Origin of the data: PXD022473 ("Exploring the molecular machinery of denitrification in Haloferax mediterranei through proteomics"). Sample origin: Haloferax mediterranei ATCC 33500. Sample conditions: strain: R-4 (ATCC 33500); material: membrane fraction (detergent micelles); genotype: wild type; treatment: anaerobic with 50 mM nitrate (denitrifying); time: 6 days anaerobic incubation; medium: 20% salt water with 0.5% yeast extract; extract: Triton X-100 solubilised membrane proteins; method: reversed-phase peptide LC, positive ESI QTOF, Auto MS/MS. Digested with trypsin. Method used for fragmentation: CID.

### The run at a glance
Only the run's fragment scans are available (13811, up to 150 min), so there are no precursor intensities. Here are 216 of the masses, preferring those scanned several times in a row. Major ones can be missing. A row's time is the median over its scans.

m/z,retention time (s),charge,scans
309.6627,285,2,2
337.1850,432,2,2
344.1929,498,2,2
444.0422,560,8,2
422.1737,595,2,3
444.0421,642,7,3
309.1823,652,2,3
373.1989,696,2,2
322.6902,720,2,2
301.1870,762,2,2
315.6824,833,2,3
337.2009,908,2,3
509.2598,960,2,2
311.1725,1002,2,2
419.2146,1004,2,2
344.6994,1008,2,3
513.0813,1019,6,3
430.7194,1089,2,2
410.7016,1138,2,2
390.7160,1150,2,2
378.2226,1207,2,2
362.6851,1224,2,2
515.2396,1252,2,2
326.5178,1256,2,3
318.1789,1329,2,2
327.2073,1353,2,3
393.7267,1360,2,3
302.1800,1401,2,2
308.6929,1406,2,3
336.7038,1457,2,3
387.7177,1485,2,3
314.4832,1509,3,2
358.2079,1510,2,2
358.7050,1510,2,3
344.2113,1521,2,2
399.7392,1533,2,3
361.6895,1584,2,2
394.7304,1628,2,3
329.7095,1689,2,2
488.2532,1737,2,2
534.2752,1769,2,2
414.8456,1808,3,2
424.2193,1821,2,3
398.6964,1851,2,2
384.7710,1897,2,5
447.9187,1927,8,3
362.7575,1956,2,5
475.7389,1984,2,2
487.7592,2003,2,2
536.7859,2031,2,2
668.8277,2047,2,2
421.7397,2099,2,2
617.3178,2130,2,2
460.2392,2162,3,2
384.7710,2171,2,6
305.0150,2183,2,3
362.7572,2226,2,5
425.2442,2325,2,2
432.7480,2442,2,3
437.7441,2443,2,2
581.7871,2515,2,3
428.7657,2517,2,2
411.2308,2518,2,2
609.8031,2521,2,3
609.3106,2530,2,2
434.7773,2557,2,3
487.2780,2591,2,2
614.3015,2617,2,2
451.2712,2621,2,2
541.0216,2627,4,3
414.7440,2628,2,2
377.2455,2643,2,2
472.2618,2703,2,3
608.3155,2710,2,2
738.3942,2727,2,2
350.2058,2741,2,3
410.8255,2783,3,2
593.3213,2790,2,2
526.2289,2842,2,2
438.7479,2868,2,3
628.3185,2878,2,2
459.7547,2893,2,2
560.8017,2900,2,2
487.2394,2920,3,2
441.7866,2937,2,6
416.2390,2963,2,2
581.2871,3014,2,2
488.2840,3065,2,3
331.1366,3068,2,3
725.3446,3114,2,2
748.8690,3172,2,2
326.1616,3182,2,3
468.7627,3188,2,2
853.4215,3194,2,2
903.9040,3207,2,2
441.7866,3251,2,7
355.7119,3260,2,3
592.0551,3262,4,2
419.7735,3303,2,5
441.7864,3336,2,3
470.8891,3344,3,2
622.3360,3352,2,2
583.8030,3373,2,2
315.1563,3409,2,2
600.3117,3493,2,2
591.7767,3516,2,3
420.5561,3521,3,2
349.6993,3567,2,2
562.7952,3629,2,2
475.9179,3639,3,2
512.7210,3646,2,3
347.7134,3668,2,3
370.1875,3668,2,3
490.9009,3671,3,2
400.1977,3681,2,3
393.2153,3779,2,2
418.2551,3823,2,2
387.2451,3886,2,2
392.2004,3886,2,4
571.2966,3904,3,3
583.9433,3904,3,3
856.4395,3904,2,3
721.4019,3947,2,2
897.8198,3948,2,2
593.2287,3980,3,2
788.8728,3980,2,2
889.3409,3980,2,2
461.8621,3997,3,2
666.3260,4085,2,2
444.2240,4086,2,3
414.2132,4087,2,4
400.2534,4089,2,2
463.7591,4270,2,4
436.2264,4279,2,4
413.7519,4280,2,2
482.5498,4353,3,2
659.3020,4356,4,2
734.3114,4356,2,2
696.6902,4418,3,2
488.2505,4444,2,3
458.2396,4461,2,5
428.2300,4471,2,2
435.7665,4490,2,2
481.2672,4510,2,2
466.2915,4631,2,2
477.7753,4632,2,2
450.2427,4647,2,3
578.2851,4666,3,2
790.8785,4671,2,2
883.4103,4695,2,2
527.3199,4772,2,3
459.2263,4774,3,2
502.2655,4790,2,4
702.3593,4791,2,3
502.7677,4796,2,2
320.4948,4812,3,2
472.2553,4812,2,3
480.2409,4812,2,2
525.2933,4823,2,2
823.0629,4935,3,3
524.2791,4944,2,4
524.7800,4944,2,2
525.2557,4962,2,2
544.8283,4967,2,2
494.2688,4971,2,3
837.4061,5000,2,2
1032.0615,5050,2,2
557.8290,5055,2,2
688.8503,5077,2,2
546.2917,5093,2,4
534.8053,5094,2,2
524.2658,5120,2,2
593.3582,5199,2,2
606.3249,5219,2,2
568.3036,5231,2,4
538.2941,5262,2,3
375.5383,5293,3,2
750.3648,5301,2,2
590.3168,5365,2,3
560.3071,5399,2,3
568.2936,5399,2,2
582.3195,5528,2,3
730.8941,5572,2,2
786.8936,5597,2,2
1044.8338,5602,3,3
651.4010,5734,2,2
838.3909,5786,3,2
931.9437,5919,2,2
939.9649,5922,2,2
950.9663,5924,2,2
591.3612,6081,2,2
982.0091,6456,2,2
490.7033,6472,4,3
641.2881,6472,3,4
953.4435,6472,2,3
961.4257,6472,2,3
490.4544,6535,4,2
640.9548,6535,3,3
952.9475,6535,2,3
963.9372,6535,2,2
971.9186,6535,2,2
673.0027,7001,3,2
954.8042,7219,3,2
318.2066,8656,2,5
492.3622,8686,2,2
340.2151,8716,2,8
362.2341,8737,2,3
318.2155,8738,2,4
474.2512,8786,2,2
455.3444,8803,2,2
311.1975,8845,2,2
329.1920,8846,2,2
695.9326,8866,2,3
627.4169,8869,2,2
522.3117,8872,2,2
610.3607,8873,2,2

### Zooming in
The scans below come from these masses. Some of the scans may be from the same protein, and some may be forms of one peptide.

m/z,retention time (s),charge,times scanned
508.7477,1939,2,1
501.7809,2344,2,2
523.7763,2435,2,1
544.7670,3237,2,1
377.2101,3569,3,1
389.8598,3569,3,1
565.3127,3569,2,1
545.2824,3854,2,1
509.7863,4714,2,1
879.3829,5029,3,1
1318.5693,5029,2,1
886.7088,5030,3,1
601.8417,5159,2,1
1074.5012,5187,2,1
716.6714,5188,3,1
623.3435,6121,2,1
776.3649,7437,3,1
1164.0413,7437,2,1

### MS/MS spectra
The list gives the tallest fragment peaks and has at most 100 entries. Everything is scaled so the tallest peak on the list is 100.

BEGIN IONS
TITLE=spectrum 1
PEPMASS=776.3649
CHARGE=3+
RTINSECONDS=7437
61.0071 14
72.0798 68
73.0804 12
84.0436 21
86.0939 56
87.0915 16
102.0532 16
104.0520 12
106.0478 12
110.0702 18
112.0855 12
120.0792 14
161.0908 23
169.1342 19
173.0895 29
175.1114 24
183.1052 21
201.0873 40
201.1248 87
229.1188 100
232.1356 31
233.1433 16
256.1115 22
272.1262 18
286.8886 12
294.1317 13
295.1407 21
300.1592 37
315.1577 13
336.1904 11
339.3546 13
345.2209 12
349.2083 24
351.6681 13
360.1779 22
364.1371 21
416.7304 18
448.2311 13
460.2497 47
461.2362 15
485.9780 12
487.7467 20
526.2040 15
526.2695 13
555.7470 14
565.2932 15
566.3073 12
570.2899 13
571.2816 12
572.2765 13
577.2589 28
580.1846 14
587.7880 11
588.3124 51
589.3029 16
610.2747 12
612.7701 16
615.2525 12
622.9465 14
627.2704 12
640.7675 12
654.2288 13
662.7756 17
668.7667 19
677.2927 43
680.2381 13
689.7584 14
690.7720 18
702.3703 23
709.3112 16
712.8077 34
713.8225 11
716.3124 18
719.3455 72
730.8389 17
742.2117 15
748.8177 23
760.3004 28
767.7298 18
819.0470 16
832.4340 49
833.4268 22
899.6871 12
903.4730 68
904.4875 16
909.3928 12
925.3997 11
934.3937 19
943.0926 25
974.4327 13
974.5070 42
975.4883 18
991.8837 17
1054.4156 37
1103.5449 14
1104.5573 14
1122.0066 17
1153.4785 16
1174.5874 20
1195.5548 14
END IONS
Peaks accounted for: 72.08 -> Imm-V; 84.04 -> Imm-E-H2O; 86.09 -> Imm-L/I; 104.05 -> Imm-M; 112.09 -> Imm-R-NH3; 120.08 -> Imm-F; 201.09 -> internal AE; 201.12 -> a2; 229.12 -> b2; 272.13 -> internal AEA; 300.16 -> b3; 345.22 -> y3; 351.67 -> y6-NH3(2+); 360.18 -> y6(2+); 460.25 -> y4; 526.20 -> b5-H2O; 570.29 -> y5-H2O; 571.28 -> y5-NH3; 587.79 -> y11(2+); 588.31 -> y5; 627.27 -> b6-H2O; 719.35 -> y6; 760.30 -> b7; 832.43 -> y7; 903.47 -> y8; 974.51 -> y9; 1054.42 -> b9; 1103.54 -> y10; 1104.56 -> y10 iso1; 1174.59 -> y11
Top hit: DLADETDFFVAEAALMQDIGR (confident)

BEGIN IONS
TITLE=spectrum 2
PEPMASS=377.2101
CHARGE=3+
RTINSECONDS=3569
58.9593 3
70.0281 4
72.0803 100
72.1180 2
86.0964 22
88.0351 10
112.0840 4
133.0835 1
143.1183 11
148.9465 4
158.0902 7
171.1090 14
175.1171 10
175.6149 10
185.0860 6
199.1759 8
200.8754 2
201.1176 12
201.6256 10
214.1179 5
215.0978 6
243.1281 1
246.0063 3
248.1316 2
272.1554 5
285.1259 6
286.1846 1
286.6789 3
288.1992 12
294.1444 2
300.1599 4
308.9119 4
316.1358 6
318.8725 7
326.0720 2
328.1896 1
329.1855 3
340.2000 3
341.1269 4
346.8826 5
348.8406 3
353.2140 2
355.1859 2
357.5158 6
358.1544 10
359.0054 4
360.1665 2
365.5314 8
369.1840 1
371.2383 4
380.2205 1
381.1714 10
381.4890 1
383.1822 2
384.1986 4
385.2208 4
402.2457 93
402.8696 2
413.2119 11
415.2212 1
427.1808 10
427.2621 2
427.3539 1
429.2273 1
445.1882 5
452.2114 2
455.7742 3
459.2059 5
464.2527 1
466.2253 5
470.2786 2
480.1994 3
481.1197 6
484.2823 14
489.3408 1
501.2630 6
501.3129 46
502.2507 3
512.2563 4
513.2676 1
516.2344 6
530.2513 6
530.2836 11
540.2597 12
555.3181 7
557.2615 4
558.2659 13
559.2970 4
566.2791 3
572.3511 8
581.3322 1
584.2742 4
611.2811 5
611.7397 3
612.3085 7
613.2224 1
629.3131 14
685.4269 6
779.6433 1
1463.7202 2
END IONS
Peaks accounted for: 72.08 -> Imm-V; 86.10 -> Imm-L/I; 158.09 -> y1-NH3; 175.12 -> y1; 201.63 -> y3(2+); 214.12 -> internal VN; 286.68 -> y5(2+); 288.20 -> y2; 385.22 -> y3-NH3; 402.25 -> y3; 427.18 -> b4-H2O; 445.19 -> b4; 484.28 -> y4-NH3; 501.31 -> y4; 540.26 -> b5-H2O; 555.32 -> y5-NH3; 558.27 -> b5; 572.35 -> y5; 629.31 -> b6; 685.43 -> y6
Top hit: ETVDLAVNLR (confident)

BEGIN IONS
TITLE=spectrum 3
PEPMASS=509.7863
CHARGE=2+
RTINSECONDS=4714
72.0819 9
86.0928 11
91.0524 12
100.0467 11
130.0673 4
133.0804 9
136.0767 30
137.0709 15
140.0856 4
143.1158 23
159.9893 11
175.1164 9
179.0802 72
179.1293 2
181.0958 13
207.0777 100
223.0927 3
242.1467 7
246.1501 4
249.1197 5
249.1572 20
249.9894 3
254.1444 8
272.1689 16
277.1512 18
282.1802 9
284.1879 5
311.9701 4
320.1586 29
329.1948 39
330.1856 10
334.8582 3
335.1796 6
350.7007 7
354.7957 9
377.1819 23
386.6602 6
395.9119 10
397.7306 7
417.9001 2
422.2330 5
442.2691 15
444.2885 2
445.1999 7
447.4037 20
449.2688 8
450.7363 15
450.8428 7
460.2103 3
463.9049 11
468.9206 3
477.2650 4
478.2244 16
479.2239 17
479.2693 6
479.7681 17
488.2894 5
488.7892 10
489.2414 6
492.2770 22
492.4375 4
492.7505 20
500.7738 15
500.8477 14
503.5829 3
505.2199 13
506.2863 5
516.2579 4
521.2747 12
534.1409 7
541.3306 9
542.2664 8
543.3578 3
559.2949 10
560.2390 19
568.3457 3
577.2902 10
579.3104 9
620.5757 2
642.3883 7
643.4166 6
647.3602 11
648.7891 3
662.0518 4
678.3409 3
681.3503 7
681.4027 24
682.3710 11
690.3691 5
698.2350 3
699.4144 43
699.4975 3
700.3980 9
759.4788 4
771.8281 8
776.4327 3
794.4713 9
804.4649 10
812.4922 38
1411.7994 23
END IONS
Peaks accounted for: 72.08 -> Imm-V; 86.09 -> Imm-L/I; 136.08 -> Imm-Y; 175.12 -> y1; 179.08 -> a1; 207.08 -> b1; 272.17 -> y2; 320.16 -> b2; 329.19 -> y3; 377.18 -> b3; 442.27 -> y4; 460.21 -> b4-H2O; 478.22 -> b4; 500.77 -> parent-H2O(2+); 541.33 -> y5; 559.29 -> b5-H2O; 577.29 -> b5; 642.39 -> y6; 681.40 -> y7-H2O; 682.37 -> y7-NH3; 690.37 -> b6; 699.41 -> y7; 794.47 -> y8-H2O; 812.49 -> y8
Top hit: [Carbamyl]-YLGTVLGPR (fairly confident)

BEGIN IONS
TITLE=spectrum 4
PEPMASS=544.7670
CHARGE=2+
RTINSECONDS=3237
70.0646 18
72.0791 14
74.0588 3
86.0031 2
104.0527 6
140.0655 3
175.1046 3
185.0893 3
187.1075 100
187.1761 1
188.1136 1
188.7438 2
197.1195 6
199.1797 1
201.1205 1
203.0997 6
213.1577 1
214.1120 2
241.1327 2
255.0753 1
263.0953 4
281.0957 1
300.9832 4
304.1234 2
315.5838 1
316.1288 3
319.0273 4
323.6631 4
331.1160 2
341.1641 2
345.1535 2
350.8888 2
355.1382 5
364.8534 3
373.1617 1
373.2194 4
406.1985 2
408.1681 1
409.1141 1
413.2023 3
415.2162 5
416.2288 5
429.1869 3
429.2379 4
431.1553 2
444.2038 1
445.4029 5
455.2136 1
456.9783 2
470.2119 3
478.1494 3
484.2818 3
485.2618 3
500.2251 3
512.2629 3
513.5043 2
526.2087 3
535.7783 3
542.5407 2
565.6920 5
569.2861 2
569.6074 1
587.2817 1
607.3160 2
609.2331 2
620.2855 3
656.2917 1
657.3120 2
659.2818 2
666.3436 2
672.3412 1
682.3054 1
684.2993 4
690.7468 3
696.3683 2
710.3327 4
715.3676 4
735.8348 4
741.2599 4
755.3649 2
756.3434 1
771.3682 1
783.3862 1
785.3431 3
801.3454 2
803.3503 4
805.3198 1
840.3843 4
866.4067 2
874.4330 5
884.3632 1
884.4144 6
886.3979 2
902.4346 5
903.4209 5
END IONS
Peaks accounted for: 70.06 -> Imm-P; 72.08 -> Imm-V; 74.06 -> a1; 104.05 -> Imm-M; 175.10 -> a2; 185.09 -> b2-H2O; 187.11 -> y2; 203.10 -> b2; 316.13 -> b3-H2O; 413.20 -> internal PSVE; 415.22 -> y4; 470.21 -> b5-H2O; 656.29 -> b7-H2O; 785.34 -> b8-H2O; 803.35 -> b8; 874.43 -> a9; 884.41 -> b9-H2O; 902.43 -> b9
Top hit: TTMGPSVEVPA (fairly confident)

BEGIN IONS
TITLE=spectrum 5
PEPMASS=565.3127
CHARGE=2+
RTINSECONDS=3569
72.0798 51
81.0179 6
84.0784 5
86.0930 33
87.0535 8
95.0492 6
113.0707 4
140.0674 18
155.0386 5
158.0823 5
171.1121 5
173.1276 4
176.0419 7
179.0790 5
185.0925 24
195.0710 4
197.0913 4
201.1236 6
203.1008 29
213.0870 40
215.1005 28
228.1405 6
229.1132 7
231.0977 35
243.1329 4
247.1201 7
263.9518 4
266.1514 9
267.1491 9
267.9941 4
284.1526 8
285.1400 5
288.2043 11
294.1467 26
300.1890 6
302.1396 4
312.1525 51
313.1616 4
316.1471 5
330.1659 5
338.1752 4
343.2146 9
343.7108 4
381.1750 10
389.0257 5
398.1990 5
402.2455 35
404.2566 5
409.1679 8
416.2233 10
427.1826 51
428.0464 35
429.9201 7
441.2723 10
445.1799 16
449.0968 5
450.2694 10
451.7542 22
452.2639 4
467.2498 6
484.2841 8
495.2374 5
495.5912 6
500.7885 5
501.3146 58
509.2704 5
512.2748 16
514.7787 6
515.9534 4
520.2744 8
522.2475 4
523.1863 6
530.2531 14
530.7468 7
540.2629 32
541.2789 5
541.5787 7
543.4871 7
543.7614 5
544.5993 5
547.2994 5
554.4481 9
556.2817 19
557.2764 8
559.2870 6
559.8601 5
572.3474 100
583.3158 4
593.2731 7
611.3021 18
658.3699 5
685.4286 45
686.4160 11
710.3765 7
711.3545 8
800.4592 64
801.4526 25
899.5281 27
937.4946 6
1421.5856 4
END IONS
Same neutral mass as scan 2, at another charge and at about the same time. Shared peaks include scan 2's y2, y3, y4, y5 and y6.
Peaks accounted for: 72.08 -> Imm-V; 171.11 -> internal AV; 173.13 -> internal TV-CO; 201.12 -> internal TV; 203.10 -> a2; 213.09 -> b2-H2O; 215.10 -> internal VD; 231.10 -> b2; 288.20 -> y2; 312.15 -> b3-H2O; 316.15 -> internal TVD; 330.17 -> b3; 343.21 -> y6(2+); 402.25 -> y3; 427.18 -> b4-H2O; 450.27 -> y8(2+); 484.28 -> y4-NH3; 500.79 -> y9(2+); 501.31 -> y4; 540.26 -> b5-H2O; 572.35 -> y5; 611.30 -> b6-H2O; 685.43 -> y6; 710.38 -> b7-H2O; 800.46 -> y7; 899.53 -> y8; 937.49 -> b9-H2O
Top hit: ETVDLAVNLR (confident)

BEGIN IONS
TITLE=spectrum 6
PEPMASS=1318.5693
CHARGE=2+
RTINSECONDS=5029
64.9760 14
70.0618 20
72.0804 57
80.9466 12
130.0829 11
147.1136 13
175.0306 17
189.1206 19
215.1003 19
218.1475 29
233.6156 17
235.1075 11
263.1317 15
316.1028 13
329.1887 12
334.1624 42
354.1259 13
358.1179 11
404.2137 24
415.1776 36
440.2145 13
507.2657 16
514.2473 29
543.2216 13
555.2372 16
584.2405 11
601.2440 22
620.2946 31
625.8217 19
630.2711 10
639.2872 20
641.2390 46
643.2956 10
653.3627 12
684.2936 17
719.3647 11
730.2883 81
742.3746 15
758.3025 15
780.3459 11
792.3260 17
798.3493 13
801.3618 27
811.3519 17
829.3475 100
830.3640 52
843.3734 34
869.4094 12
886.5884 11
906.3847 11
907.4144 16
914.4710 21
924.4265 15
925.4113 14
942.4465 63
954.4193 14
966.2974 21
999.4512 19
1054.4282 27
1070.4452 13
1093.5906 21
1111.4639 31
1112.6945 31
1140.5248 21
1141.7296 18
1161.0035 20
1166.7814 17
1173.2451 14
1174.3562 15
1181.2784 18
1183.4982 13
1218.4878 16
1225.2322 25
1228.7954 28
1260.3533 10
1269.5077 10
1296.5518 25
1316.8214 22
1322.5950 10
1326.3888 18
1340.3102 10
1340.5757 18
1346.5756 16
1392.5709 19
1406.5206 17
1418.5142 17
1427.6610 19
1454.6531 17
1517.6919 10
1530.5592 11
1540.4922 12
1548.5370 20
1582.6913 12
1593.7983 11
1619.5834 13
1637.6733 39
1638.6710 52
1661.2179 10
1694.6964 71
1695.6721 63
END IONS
Peaks accounted for: 70.06 -> Imm-P; 72.08 -> Imm-V; 147.11 -> y1; 218.15 -> y2; 404.21 -> y4; 415.18 -> b4; 601.24 -> b6; 620.29 -> y6; 730.29 -> b7; 792.33 -> y8; 801.36 -> a8; 811.35 -> b8-H2O; 829.35 -> b8; 924.43 -> b9-H2O; 942.45 -> b9; 999.45 -> b10; 1054.43 -> y10; 1111.46 -> y21(2+); 1161.00 -> y22(2+); 1183.50 -> y11; 1296.55 -> y12; 1322.60 -> b13-H2O; 1340.58 -> b13; 1582.69 -> b15; 1637.67 -> y15; 1638.67 -> y15 iso1; 1694.70 -> y16
Top hit: AEDVADEVLGPDELEDFGDDTDAAK (confident)

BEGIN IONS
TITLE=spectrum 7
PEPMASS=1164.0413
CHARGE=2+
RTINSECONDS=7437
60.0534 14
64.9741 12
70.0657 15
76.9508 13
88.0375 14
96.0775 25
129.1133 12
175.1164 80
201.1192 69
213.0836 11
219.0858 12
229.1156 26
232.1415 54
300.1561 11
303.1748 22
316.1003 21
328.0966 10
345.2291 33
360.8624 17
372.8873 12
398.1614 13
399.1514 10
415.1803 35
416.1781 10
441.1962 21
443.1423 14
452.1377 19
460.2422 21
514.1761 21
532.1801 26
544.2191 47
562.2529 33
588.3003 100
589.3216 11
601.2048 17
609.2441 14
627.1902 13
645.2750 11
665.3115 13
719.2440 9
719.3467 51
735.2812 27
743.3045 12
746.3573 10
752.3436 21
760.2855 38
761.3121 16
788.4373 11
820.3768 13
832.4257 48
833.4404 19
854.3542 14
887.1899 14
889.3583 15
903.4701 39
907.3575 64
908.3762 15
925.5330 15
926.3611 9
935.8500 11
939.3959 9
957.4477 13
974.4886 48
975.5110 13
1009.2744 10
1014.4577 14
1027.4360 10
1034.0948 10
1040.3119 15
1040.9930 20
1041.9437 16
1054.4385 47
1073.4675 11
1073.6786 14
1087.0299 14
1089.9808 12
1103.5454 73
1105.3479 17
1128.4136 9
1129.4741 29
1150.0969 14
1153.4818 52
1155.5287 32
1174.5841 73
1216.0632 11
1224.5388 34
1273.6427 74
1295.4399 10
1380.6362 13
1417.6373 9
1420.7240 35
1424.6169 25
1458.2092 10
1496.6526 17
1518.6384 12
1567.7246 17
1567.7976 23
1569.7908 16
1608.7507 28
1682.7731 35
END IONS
Same neutral mass as scan 1, in a different charge state and at about the same time. Shared peaks include that scan's b9, y3, y5, y6, y7, y8, y10 and y11.
Peaks accounted for: 88.04 -> Imm-D; 129.11 -> Imm-R; 175.12 -> y1; 229.12 -> b2; 232.14 -> y2; 300.16 -> b3; 345.23 -> y3; 415.18 -> b4; 544.22 -> b5; 588.30 -> y5; 645.28 -> b6; 719.35 -> y6; 760.29 -> b7; 832.43 -> y7; 889.36 -> b8-H2O; 903.47 -> y8; 907.36 -> b8; 1014.46 -> y18(2+); 1040.99 -> y19-H2O(2+); 1054.44 -> b9; 1103.55 -> y10; 1153.48 -> b10; 1155.53 -> parent-NH3(2+); 1174.58 -> y11; 1224.54 -> b11; 1273.64 -> y12; 1420.72 -> y13; 1424.62 -> b13; 1567.80 -> y14; 1608.75 -> b15
Top hit: DLADETDFFVAEAALMQDIGR (confident)

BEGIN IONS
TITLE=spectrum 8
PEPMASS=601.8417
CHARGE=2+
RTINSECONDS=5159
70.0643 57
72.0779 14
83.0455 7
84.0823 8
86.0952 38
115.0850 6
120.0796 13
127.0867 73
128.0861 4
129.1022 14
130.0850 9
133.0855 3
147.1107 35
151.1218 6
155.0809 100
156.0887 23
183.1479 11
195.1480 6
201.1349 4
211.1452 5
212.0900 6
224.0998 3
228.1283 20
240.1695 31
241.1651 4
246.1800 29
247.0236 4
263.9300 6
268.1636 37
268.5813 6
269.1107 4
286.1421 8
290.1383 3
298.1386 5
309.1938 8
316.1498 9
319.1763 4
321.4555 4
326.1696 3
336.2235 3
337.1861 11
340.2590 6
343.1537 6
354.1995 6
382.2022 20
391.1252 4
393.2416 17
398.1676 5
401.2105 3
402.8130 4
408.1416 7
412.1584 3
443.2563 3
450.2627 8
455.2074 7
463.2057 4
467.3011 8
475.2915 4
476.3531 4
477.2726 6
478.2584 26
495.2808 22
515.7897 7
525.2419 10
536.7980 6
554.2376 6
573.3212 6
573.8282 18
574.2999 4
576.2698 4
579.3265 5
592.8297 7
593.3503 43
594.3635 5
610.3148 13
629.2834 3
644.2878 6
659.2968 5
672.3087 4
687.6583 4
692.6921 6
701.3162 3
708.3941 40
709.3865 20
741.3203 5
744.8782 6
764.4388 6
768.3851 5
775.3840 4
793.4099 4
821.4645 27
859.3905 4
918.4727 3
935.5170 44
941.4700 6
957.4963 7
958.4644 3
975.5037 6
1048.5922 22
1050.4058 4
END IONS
Peaks accounted for: 70.06 -> Imm-P; 72.08 -> Imm-V; 86.10 -> Imm-L/I; 120.08 -> Imm-F; 127.09 -> a2; 129.10 -> y1-H2O; 130.09 -> y1-NH3; 147.11 -> y1; 155.08 -> b2; 240.17 -> a3; 246.18 -> y2; 268.16 -> b3; 298.14 -> internal IDS-H2O; 316.15 -> internal IDS; 382.20 -> b4; 393.24 -> y3; 477.27 -> b5-H2O; 478.26 -> b5-NH3; 495.28 -> b5; 515.79 -> y9-H2O(2+); 573.32 -> y10(2+); 592.83 -> parent-H2O(2+); 593.35 -> y5; 610.31 -> b6; 708.39 -> y6; 793.41 -> b8-NH3; 821.46 -> y7; 918.47 -> y8-NH3; 935.52 -> y8; 957.50 -> b9; 1048.59 -> y9
Top hit: GPLNIDSIFVK (confident)

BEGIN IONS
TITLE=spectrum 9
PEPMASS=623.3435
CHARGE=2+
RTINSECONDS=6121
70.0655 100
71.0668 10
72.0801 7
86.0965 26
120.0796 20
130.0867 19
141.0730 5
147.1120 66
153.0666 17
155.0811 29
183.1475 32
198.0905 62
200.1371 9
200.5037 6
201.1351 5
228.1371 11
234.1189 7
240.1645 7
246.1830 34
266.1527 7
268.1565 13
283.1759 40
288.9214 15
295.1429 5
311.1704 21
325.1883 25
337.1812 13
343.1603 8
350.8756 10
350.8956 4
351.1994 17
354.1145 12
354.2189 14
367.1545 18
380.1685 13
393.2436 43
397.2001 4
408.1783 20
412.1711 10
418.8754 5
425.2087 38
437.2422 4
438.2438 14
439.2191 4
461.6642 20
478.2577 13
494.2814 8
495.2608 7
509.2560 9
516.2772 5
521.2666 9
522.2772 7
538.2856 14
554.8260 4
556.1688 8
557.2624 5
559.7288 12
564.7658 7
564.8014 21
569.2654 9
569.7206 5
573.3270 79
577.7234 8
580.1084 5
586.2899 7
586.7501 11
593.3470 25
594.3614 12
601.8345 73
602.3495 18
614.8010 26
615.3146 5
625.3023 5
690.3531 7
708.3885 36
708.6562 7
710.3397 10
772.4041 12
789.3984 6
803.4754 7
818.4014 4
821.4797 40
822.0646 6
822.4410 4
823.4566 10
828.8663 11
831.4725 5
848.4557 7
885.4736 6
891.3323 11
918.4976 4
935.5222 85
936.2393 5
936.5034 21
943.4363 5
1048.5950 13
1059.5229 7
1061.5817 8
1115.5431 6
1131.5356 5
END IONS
Against scan 8, this peptide measures about 43.00 Da heavier. Recurring here: that scan's y1, y2, y3, y6, y7, y8, y9 and y10(2+). Moved by the same mass: that scan's b2 to 198.09, b3 to 311.17, b4 to 425.21, b5 to 538.29.
Peaks accounted for: 70.07 -> Imm-P; 72.08 -> Imm-V; 86.10 -> Imm-L/I; 120.08 -> Imm-F; 130.09 -> y1-NH3; 147.11 -> y1; 198.09 -> b2; 246.18 -> y2; 283.18 -> a3; 311.17 -> b3; 343.16 -> internal NID; 393.24 -> y3; 408.18 -> b4-NH3; 425.21 -> b4; 521.27 -> b5-NH3; 538.29 -> b5; 573.33 -> y10(2+); 708.39 -> y6; 803.48 -> y7-H2O; 821.48 -> y7; 918.50 -> y8-NH3; 935.52 -> y8; 1048.60 -> y9
Top hit: [Carbamyl]-GPLNIDSIFVK (fairly confident)

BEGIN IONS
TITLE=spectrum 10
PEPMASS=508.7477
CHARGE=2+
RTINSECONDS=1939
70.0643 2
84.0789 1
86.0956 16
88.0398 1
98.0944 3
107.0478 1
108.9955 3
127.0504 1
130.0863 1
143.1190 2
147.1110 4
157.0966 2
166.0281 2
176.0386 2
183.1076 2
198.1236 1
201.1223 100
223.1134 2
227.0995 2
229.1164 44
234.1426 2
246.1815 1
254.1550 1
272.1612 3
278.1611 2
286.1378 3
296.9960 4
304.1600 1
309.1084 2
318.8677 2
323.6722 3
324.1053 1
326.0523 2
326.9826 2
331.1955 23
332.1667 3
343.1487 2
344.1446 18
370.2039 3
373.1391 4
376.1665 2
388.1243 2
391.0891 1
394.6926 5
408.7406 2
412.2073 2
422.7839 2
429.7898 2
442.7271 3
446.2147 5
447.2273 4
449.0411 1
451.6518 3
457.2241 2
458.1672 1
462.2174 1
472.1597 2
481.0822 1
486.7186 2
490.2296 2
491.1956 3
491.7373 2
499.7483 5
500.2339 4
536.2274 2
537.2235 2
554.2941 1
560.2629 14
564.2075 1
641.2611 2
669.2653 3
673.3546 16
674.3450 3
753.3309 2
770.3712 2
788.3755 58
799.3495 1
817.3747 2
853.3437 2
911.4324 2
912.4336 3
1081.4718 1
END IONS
Peaks accounted for: 70.06 -> Imm-P; 84.08 -> Imm-K-NH3; 86.10 -> Imm-L/I; 88.04 -> a1; 130.09 -> y1-NH3; 147.11 -> y1; 201.12 -> a2; 229.12 -> b2; 234.14 -> y2; 331.20 -> y3; 344.14 -> b3; 394.69 -> y7(2+); 442.73 -> y8-NH3(2+); 446.21 -> y4; 457.22 -> b4; 499.75 -> parent-H2O(2+); 500.23 -> parent-NH3(2+); 560.26 -> y5; 669.27 -> b6-NH3; 673.35 -> y6; 770.37 -> y7-H2O; 788.38 -> y7; 853.34 -> b8-NH3
Top hit: DLDLNDPSK (confident)

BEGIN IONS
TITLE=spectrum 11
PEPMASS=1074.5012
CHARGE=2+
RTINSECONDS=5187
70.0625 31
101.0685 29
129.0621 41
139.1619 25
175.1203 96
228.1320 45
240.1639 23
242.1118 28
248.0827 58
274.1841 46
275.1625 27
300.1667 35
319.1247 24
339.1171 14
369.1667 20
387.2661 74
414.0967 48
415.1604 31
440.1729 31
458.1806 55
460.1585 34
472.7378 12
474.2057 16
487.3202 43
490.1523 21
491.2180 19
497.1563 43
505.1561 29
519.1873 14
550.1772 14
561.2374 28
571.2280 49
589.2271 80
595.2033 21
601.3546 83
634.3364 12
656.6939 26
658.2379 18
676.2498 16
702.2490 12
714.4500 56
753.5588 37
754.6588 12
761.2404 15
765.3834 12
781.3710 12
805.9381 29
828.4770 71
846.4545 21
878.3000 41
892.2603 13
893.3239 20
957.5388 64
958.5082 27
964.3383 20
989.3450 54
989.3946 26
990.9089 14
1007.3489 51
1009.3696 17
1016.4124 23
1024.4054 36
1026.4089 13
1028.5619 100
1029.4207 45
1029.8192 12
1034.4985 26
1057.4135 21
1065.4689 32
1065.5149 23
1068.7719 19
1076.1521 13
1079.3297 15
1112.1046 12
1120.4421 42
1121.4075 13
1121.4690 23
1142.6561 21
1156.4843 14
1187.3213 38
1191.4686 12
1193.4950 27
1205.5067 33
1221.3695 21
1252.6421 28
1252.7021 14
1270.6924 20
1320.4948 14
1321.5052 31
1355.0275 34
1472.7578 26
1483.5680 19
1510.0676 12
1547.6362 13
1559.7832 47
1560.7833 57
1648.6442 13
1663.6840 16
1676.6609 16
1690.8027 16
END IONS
Peaks accounted for: 175.12 -> y1; 228.13 -> b3; 274.18 -> y2; 387.27 -> y3; 440.17 -> b5-H2O; 458.18 -> b5; 571.23 -> b6-H2O; 589.23 -> b6; 601.35 -> y5; 658.24 -> b7-H2O; 676.25 -> b7; 714.45 -> y6; 828.48 -> y7; 878.30 -> b9; 957.54 -> y8; 989.35 -> b10-H2O; 1007.35 -> b10; 1028.56 -> y9; 1065.51 -> parent-H2O(2+); 1120.44 -> b11; 1191.47 -> b12; 1252.70 -> y11-H2O; 1270.69 -> y11; 1320.49 -> b13; 1472.76 -> y13; 1547.64 -> b15; 1559.78 -> y14; 1560.78 -> y14 iso1; 1690.80 -> y15
Top hit: VGADDMSSDEIAENIDVIVR (fairly confident)

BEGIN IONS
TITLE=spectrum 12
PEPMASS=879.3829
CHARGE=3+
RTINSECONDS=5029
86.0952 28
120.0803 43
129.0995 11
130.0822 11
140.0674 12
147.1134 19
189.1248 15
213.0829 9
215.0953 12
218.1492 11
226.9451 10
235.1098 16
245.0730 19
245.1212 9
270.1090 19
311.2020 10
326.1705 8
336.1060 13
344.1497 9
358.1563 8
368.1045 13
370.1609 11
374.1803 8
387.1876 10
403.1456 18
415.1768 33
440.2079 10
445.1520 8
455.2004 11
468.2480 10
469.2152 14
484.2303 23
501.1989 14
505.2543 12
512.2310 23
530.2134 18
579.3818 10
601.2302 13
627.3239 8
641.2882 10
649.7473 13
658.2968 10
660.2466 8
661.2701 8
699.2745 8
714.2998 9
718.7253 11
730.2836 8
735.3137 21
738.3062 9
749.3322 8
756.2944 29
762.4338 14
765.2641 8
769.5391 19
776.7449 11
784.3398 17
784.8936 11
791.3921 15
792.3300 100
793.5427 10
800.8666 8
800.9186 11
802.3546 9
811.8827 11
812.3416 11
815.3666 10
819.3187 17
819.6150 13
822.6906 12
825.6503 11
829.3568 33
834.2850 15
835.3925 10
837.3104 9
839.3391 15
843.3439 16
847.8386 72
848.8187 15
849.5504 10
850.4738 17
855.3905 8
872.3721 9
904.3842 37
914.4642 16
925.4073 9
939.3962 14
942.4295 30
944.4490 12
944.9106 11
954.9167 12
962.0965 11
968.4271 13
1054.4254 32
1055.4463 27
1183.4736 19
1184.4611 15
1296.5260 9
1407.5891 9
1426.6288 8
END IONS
The same neutral mass as scan 6, in a different charge state and at about the same time. The peaks in common include scan 6's b8, b9, y1, y2, y8, y10, y11 and y12.
Peaks accounted for: 86.10 -> Imm-L/I; 120.08 -> Imm-F; 129.10 -> y1-H2O; 147.11 -> y1; 218.15 -> y2; 358.16 -> internal DEL; 387.19 -> y4-NH3; 403.15 -> internal DTDA; 415.18 -> b4; 505.25 -> y5; 601.23 -> b6; 699.27 -> internal PDELED; 730.28 -> b7; 735.31 -> y7; 792.33 -> y8; 829.36 -> b8; 839.34 -> y16-NH3(2+); 847.84 -> y16(2+); 904.38 -> y17(2+); 939.40 -> y9; 942.43 -> b9; 944.91 -> y18-H2O(2+); 1054.43 -> y10; 1183.47 -> y11; 1296.53 -> y12; 1407.59 -> y13-H2O
Top hit: AEDVADEVLGPDELEDFGDDTDAAK (confident)

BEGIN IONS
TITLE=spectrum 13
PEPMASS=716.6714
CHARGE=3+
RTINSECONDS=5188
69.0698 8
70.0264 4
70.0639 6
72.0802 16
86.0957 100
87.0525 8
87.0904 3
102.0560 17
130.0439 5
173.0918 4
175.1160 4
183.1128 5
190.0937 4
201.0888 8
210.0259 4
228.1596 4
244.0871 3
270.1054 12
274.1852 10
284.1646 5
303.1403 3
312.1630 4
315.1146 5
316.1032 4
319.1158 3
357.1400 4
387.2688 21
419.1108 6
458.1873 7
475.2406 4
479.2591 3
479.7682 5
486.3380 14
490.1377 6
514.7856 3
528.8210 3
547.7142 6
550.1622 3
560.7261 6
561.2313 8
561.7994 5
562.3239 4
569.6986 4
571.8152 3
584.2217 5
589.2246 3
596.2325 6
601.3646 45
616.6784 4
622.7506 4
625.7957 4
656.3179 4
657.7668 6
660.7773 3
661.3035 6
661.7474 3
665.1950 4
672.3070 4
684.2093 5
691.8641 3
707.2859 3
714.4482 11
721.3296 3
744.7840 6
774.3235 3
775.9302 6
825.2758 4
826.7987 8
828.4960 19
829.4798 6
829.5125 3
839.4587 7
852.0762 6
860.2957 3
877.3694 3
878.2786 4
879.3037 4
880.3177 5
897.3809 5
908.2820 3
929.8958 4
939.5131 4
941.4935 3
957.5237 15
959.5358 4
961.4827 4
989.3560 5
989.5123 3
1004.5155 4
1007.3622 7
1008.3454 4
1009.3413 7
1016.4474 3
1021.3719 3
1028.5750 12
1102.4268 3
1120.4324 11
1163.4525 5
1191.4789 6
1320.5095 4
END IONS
Same neutral mass as scan 11, in a different charge state and at about the same time. Recurring here: scan 11's y1, y2, y3, y5, y6, y7, y8 and y9.
Peaks accounted for: 72.08 -> Imm-V; 86.10 -> Imm-L/I; 102.06 -> Imm-E; 175.12 -> y1; 274.19 -> y2; 387.27 -> y3; 458.19 -> b5; 486.34 -> y4; 514.79 -> y9(2+); 561.23 -> a6; 562.32 -> y10-H2O(2+); 589.22 -> b6; 601.36 -> y5; 714.45 -> y6; 828.50 -> y7; 860.30 -> b9-H2O; 939.51 -> y8-H2O; 957.52 -> y8; 989.36 -> b10-H2O; 1007.36 -> b10; 1016.45 -> y19-NH3(2+); 1028.58 -> y9; 1102.43 -> b11-H2O; 1120.43 -> b11; 1191.48 -> b12; 1320.51 -> b13
Top hit: VGADDMSSDEIAENIDVIVR (confident)

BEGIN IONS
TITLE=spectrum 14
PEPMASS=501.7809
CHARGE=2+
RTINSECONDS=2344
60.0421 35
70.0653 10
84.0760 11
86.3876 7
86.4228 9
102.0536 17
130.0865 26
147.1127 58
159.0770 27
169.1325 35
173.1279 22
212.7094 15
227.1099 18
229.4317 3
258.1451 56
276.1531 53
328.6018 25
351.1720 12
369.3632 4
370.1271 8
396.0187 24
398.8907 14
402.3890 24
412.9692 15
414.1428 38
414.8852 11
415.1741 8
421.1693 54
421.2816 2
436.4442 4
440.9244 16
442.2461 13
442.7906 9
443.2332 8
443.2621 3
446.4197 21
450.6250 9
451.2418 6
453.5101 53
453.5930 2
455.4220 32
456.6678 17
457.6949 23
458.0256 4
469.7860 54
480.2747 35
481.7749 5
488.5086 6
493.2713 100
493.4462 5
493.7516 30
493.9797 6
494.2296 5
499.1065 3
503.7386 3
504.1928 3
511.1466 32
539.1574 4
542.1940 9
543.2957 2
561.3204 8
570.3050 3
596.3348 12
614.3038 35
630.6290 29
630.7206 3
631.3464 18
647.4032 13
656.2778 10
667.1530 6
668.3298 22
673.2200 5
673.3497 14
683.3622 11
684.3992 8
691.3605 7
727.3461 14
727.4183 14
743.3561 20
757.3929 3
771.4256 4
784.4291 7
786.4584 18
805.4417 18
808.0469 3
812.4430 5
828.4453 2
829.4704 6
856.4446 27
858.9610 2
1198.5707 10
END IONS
Peaks accounted for: nothing assigned
Top hit: no peptide assigned

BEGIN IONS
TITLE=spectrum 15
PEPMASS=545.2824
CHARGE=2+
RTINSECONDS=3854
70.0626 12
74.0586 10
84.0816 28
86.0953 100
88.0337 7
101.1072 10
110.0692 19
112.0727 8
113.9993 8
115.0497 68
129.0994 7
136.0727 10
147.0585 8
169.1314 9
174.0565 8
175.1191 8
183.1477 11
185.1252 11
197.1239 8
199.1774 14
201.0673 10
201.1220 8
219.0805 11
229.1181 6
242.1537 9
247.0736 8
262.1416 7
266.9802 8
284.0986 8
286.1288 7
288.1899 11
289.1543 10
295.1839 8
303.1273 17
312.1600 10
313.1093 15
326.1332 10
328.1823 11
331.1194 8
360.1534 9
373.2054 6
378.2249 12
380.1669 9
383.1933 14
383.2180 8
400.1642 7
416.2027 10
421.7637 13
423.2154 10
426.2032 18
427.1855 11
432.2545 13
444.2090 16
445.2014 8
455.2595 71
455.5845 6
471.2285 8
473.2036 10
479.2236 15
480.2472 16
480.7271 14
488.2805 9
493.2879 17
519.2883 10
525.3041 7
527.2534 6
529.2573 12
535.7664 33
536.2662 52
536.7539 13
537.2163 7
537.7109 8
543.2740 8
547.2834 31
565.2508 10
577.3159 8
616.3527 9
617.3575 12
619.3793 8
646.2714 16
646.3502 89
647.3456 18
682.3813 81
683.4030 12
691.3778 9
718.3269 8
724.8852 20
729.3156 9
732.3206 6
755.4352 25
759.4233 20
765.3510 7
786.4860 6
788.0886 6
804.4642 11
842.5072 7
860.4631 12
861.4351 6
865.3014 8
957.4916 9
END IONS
Peaks accounted for: 74.06 -> Imm-T; 86.10 -> Imm-L/I; 115.05 -> b1; 175.12 -> y1; 303.13 -> a3; 313.11 -> b3-H2O; 328.18 -> internal IVD; 331.12 -> b3; 426.20 -> b4-H2O; 432.25 -> y4; 444.21 -> b4; 536.27 -> parent-H2O(2+); 543.27 -> b5; 547.28 -> y5; 646.35 -> y6; 759.42 -> y7; 957.49 -> y9-H2O
Top hit: [Carbamyl]-ADTIVDAVSR (fairly confident)

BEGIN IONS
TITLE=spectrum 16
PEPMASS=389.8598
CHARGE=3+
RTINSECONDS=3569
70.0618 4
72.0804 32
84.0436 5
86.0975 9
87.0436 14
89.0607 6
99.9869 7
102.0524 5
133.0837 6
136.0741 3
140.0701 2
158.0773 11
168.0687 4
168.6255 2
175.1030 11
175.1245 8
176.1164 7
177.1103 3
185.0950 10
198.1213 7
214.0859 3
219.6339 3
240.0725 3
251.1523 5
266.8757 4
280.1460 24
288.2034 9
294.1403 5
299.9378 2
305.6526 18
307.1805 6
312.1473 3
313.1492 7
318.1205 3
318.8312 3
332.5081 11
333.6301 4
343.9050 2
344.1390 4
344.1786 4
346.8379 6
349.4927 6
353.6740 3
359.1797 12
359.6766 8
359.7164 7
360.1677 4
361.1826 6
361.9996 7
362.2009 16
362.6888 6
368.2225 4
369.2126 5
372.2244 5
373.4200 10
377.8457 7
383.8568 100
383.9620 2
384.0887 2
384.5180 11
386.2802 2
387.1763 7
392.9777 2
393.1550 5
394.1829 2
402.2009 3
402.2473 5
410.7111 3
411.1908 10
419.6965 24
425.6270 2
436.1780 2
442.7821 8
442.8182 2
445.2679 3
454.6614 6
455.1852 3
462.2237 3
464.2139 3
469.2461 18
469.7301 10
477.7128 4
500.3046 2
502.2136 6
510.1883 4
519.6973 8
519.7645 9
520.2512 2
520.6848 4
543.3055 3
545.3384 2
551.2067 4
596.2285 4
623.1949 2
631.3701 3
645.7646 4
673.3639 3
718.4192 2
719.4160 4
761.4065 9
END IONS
Peaks accounted for: nothing assigned
Top hit: no peptide assigned

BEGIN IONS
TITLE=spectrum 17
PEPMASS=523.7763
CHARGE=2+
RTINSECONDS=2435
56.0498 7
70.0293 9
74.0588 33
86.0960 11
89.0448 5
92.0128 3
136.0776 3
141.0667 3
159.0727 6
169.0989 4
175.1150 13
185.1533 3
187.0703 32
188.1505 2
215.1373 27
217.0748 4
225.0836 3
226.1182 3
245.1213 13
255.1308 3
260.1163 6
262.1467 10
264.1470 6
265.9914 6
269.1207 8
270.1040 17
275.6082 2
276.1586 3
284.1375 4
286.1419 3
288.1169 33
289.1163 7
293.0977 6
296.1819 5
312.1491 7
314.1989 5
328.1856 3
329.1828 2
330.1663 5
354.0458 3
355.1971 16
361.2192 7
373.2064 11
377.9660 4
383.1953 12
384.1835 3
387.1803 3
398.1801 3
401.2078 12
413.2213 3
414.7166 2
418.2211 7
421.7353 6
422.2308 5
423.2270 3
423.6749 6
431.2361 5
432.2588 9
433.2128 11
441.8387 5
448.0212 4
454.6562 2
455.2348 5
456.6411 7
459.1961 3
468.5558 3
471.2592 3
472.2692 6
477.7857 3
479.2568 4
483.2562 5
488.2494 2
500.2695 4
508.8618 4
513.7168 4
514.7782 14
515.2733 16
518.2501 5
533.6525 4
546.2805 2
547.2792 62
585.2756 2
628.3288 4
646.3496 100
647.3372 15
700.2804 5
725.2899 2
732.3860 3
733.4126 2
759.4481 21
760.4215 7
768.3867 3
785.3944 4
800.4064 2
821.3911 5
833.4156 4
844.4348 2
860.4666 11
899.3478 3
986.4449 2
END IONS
Relative to scan 15, this peptide measures about 43.01 Da lighter. The peaks in common include scan 15's y1, y4, y5 and y6. Moved by the same mass: that scan's b4 to 401.21, b5 to 500.27.
Peaks accounted for: 74.06 -> Imm-T; 86.10 -> Imm-L/I; 159.07 -> a2; 175.12 -> y1; 187.07 -> b2; 215.14 -> internal TI; 245.12 -> y2-NH3; 262.15 -> y2; 270.10 -> b3-H2O; 288.12 -> b3; 328.19 -> internal IVD; 330.17 -> internal DTI; 361.22 -> y3; 373.21 -> a4; 383.20 -> b4-H2O; 401.21 -> b4; 421.74 -> y8-H2O(2+); 422.23 -> y8-NH3(2+); 432.26 -> y4; 479.26 -> y9-H2O(2+); 488.25 -> y9(2+); 500.27 -> b5; 514.78 -> parent-H2O(2+); 515.27 -> parent-NH3(2+); 547.28 -> y5; 628.33 -> y6-H2O; 646.35 -> y6; 759.45 -> y7; 785.39 -> b8; 860.47 -> y8
Top hit: ADTIVDAVSR (confident)

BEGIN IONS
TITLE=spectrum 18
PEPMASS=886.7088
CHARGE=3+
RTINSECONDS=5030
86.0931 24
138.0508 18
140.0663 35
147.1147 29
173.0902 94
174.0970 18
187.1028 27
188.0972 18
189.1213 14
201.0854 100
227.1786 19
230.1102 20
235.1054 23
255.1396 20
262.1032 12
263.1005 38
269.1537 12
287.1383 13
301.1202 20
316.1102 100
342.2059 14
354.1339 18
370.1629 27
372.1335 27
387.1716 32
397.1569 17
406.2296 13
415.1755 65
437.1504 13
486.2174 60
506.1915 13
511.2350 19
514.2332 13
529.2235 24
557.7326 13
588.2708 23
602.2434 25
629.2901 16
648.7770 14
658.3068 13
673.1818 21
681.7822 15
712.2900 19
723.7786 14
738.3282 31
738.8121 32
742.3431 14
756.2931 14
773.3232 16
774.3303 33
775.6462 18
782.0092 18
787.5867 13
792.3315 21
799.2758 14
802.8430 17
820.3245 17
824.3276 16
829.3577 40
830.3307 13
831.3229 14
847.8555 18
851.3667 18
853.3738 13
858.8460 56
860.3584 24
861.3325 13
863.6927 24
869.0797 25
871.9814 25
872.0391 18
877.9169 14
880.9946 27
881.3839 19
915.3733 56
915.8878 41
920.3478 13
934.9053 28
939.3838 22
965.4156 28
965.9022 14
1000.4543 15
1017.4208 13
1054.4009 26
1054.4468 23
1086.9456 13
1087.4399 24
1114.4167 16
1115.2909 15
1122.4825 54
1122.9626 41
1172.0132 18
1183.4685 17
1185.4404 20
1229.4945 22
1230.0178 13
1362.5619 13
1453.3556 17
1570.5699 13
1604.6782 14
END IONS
Relative to scan 12, this peptide measures about 21.98 Da heavier. Shared peaks include that scan's b4, b8, y1, y8, y9, y10 and y11. Moved by the same mass, divided by the ion's charge: that scan's y16(2+) to 858.85, y17(2+) to 915.37.
Peaks accounted for: 86.09 -> Imm-L/I; 147.11 -> y1; 173.09 -> a2; 201.09 -> b2; 316.11 -> b3; 415.18 -> b4; 486.22 -> b5; 648.78 -> y12(2+); 712.29 -> b7-H2O; 774.33 -> y8-H2O; 792.33 -> y8; 829.36 -> b8; 830.33 -> y15(2+); 858.85 -> y16(2+); 915.37 -> y17(2+); 939.38 -> y9; 1054.45 -> y10; 1086.95 -> y20(2+); 1087.44 -> y20(2+) iso1; 1122.48 -> y21(2+); 1172.01 -> y22(2+); 1183.47 -> y11; 1229.49 -> y23(2+); 1362.56 -> b13; 1604.68 -> b15
Top hit: AEDVADEVLGPDELEDFGDDTDAAK, carrying a sodium ion in place of a proton (+21.982 Da) at an undetermined site (fairly confident)

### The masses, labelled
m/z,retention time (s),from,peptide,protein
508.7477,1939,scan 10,DLDLNDPSK,rpl1P
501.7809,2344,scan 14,no label,-
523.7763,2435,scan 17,ADTIVDAVSR,rpl1P
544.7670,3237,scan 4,TTMGPSVEVPA,rpl1P
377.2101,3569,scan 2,ETVDLAVNLR,rpl1P
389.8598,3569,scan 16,no label,-
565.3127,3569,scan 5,ETVDLAVNLR,rpl1P
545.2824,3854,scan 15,[Carbamyl]-ADTIVDAVSR,rpl1P
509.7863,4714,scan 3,[Carbamyl]-YLGTVLGPR,rpl1P
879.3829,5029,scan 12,AEDVADEVLGPDELEDFGDDTDAAK,rpl1P
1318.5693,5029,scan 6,AEDVADEVLGPDELEDFGDDTDAAK,rpl1P
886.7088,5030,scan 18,AEDVADEVLGPDELEDFGDDTDAAK + a sodium ion in place of a proton (+21.982 Da) (site open),rpl1P
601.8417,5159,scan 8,GPLNIDSIFVK,rpl1P
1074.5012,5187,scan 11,VGADDMSSDEIAENIDVIVR,rpl1P
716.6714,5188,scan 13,VGADDMSSDEIAENIDVIVR,rpl1P
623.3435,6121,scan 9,[Carbamyl]-GPLNIDSIFVK,rpl1P
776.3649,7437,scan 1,DLADETDFFVAEAALMQDIGR,rpl1P
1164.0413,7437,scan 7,DLADETDFFVAEAALMQDIGR,rpl1P

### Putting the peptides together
- Scans 1, 2, 3, 4, 5, 6, 7, 8, 9, 10, 11, 12, 13, 15, 17 and 18: 9 peptides of Large ribosomal subunit protein uL1 (rpl1P, I3R885). These scans cover residues 2-11, 23-41, 71-125, 163-182 and 191-212 of its 212 residues.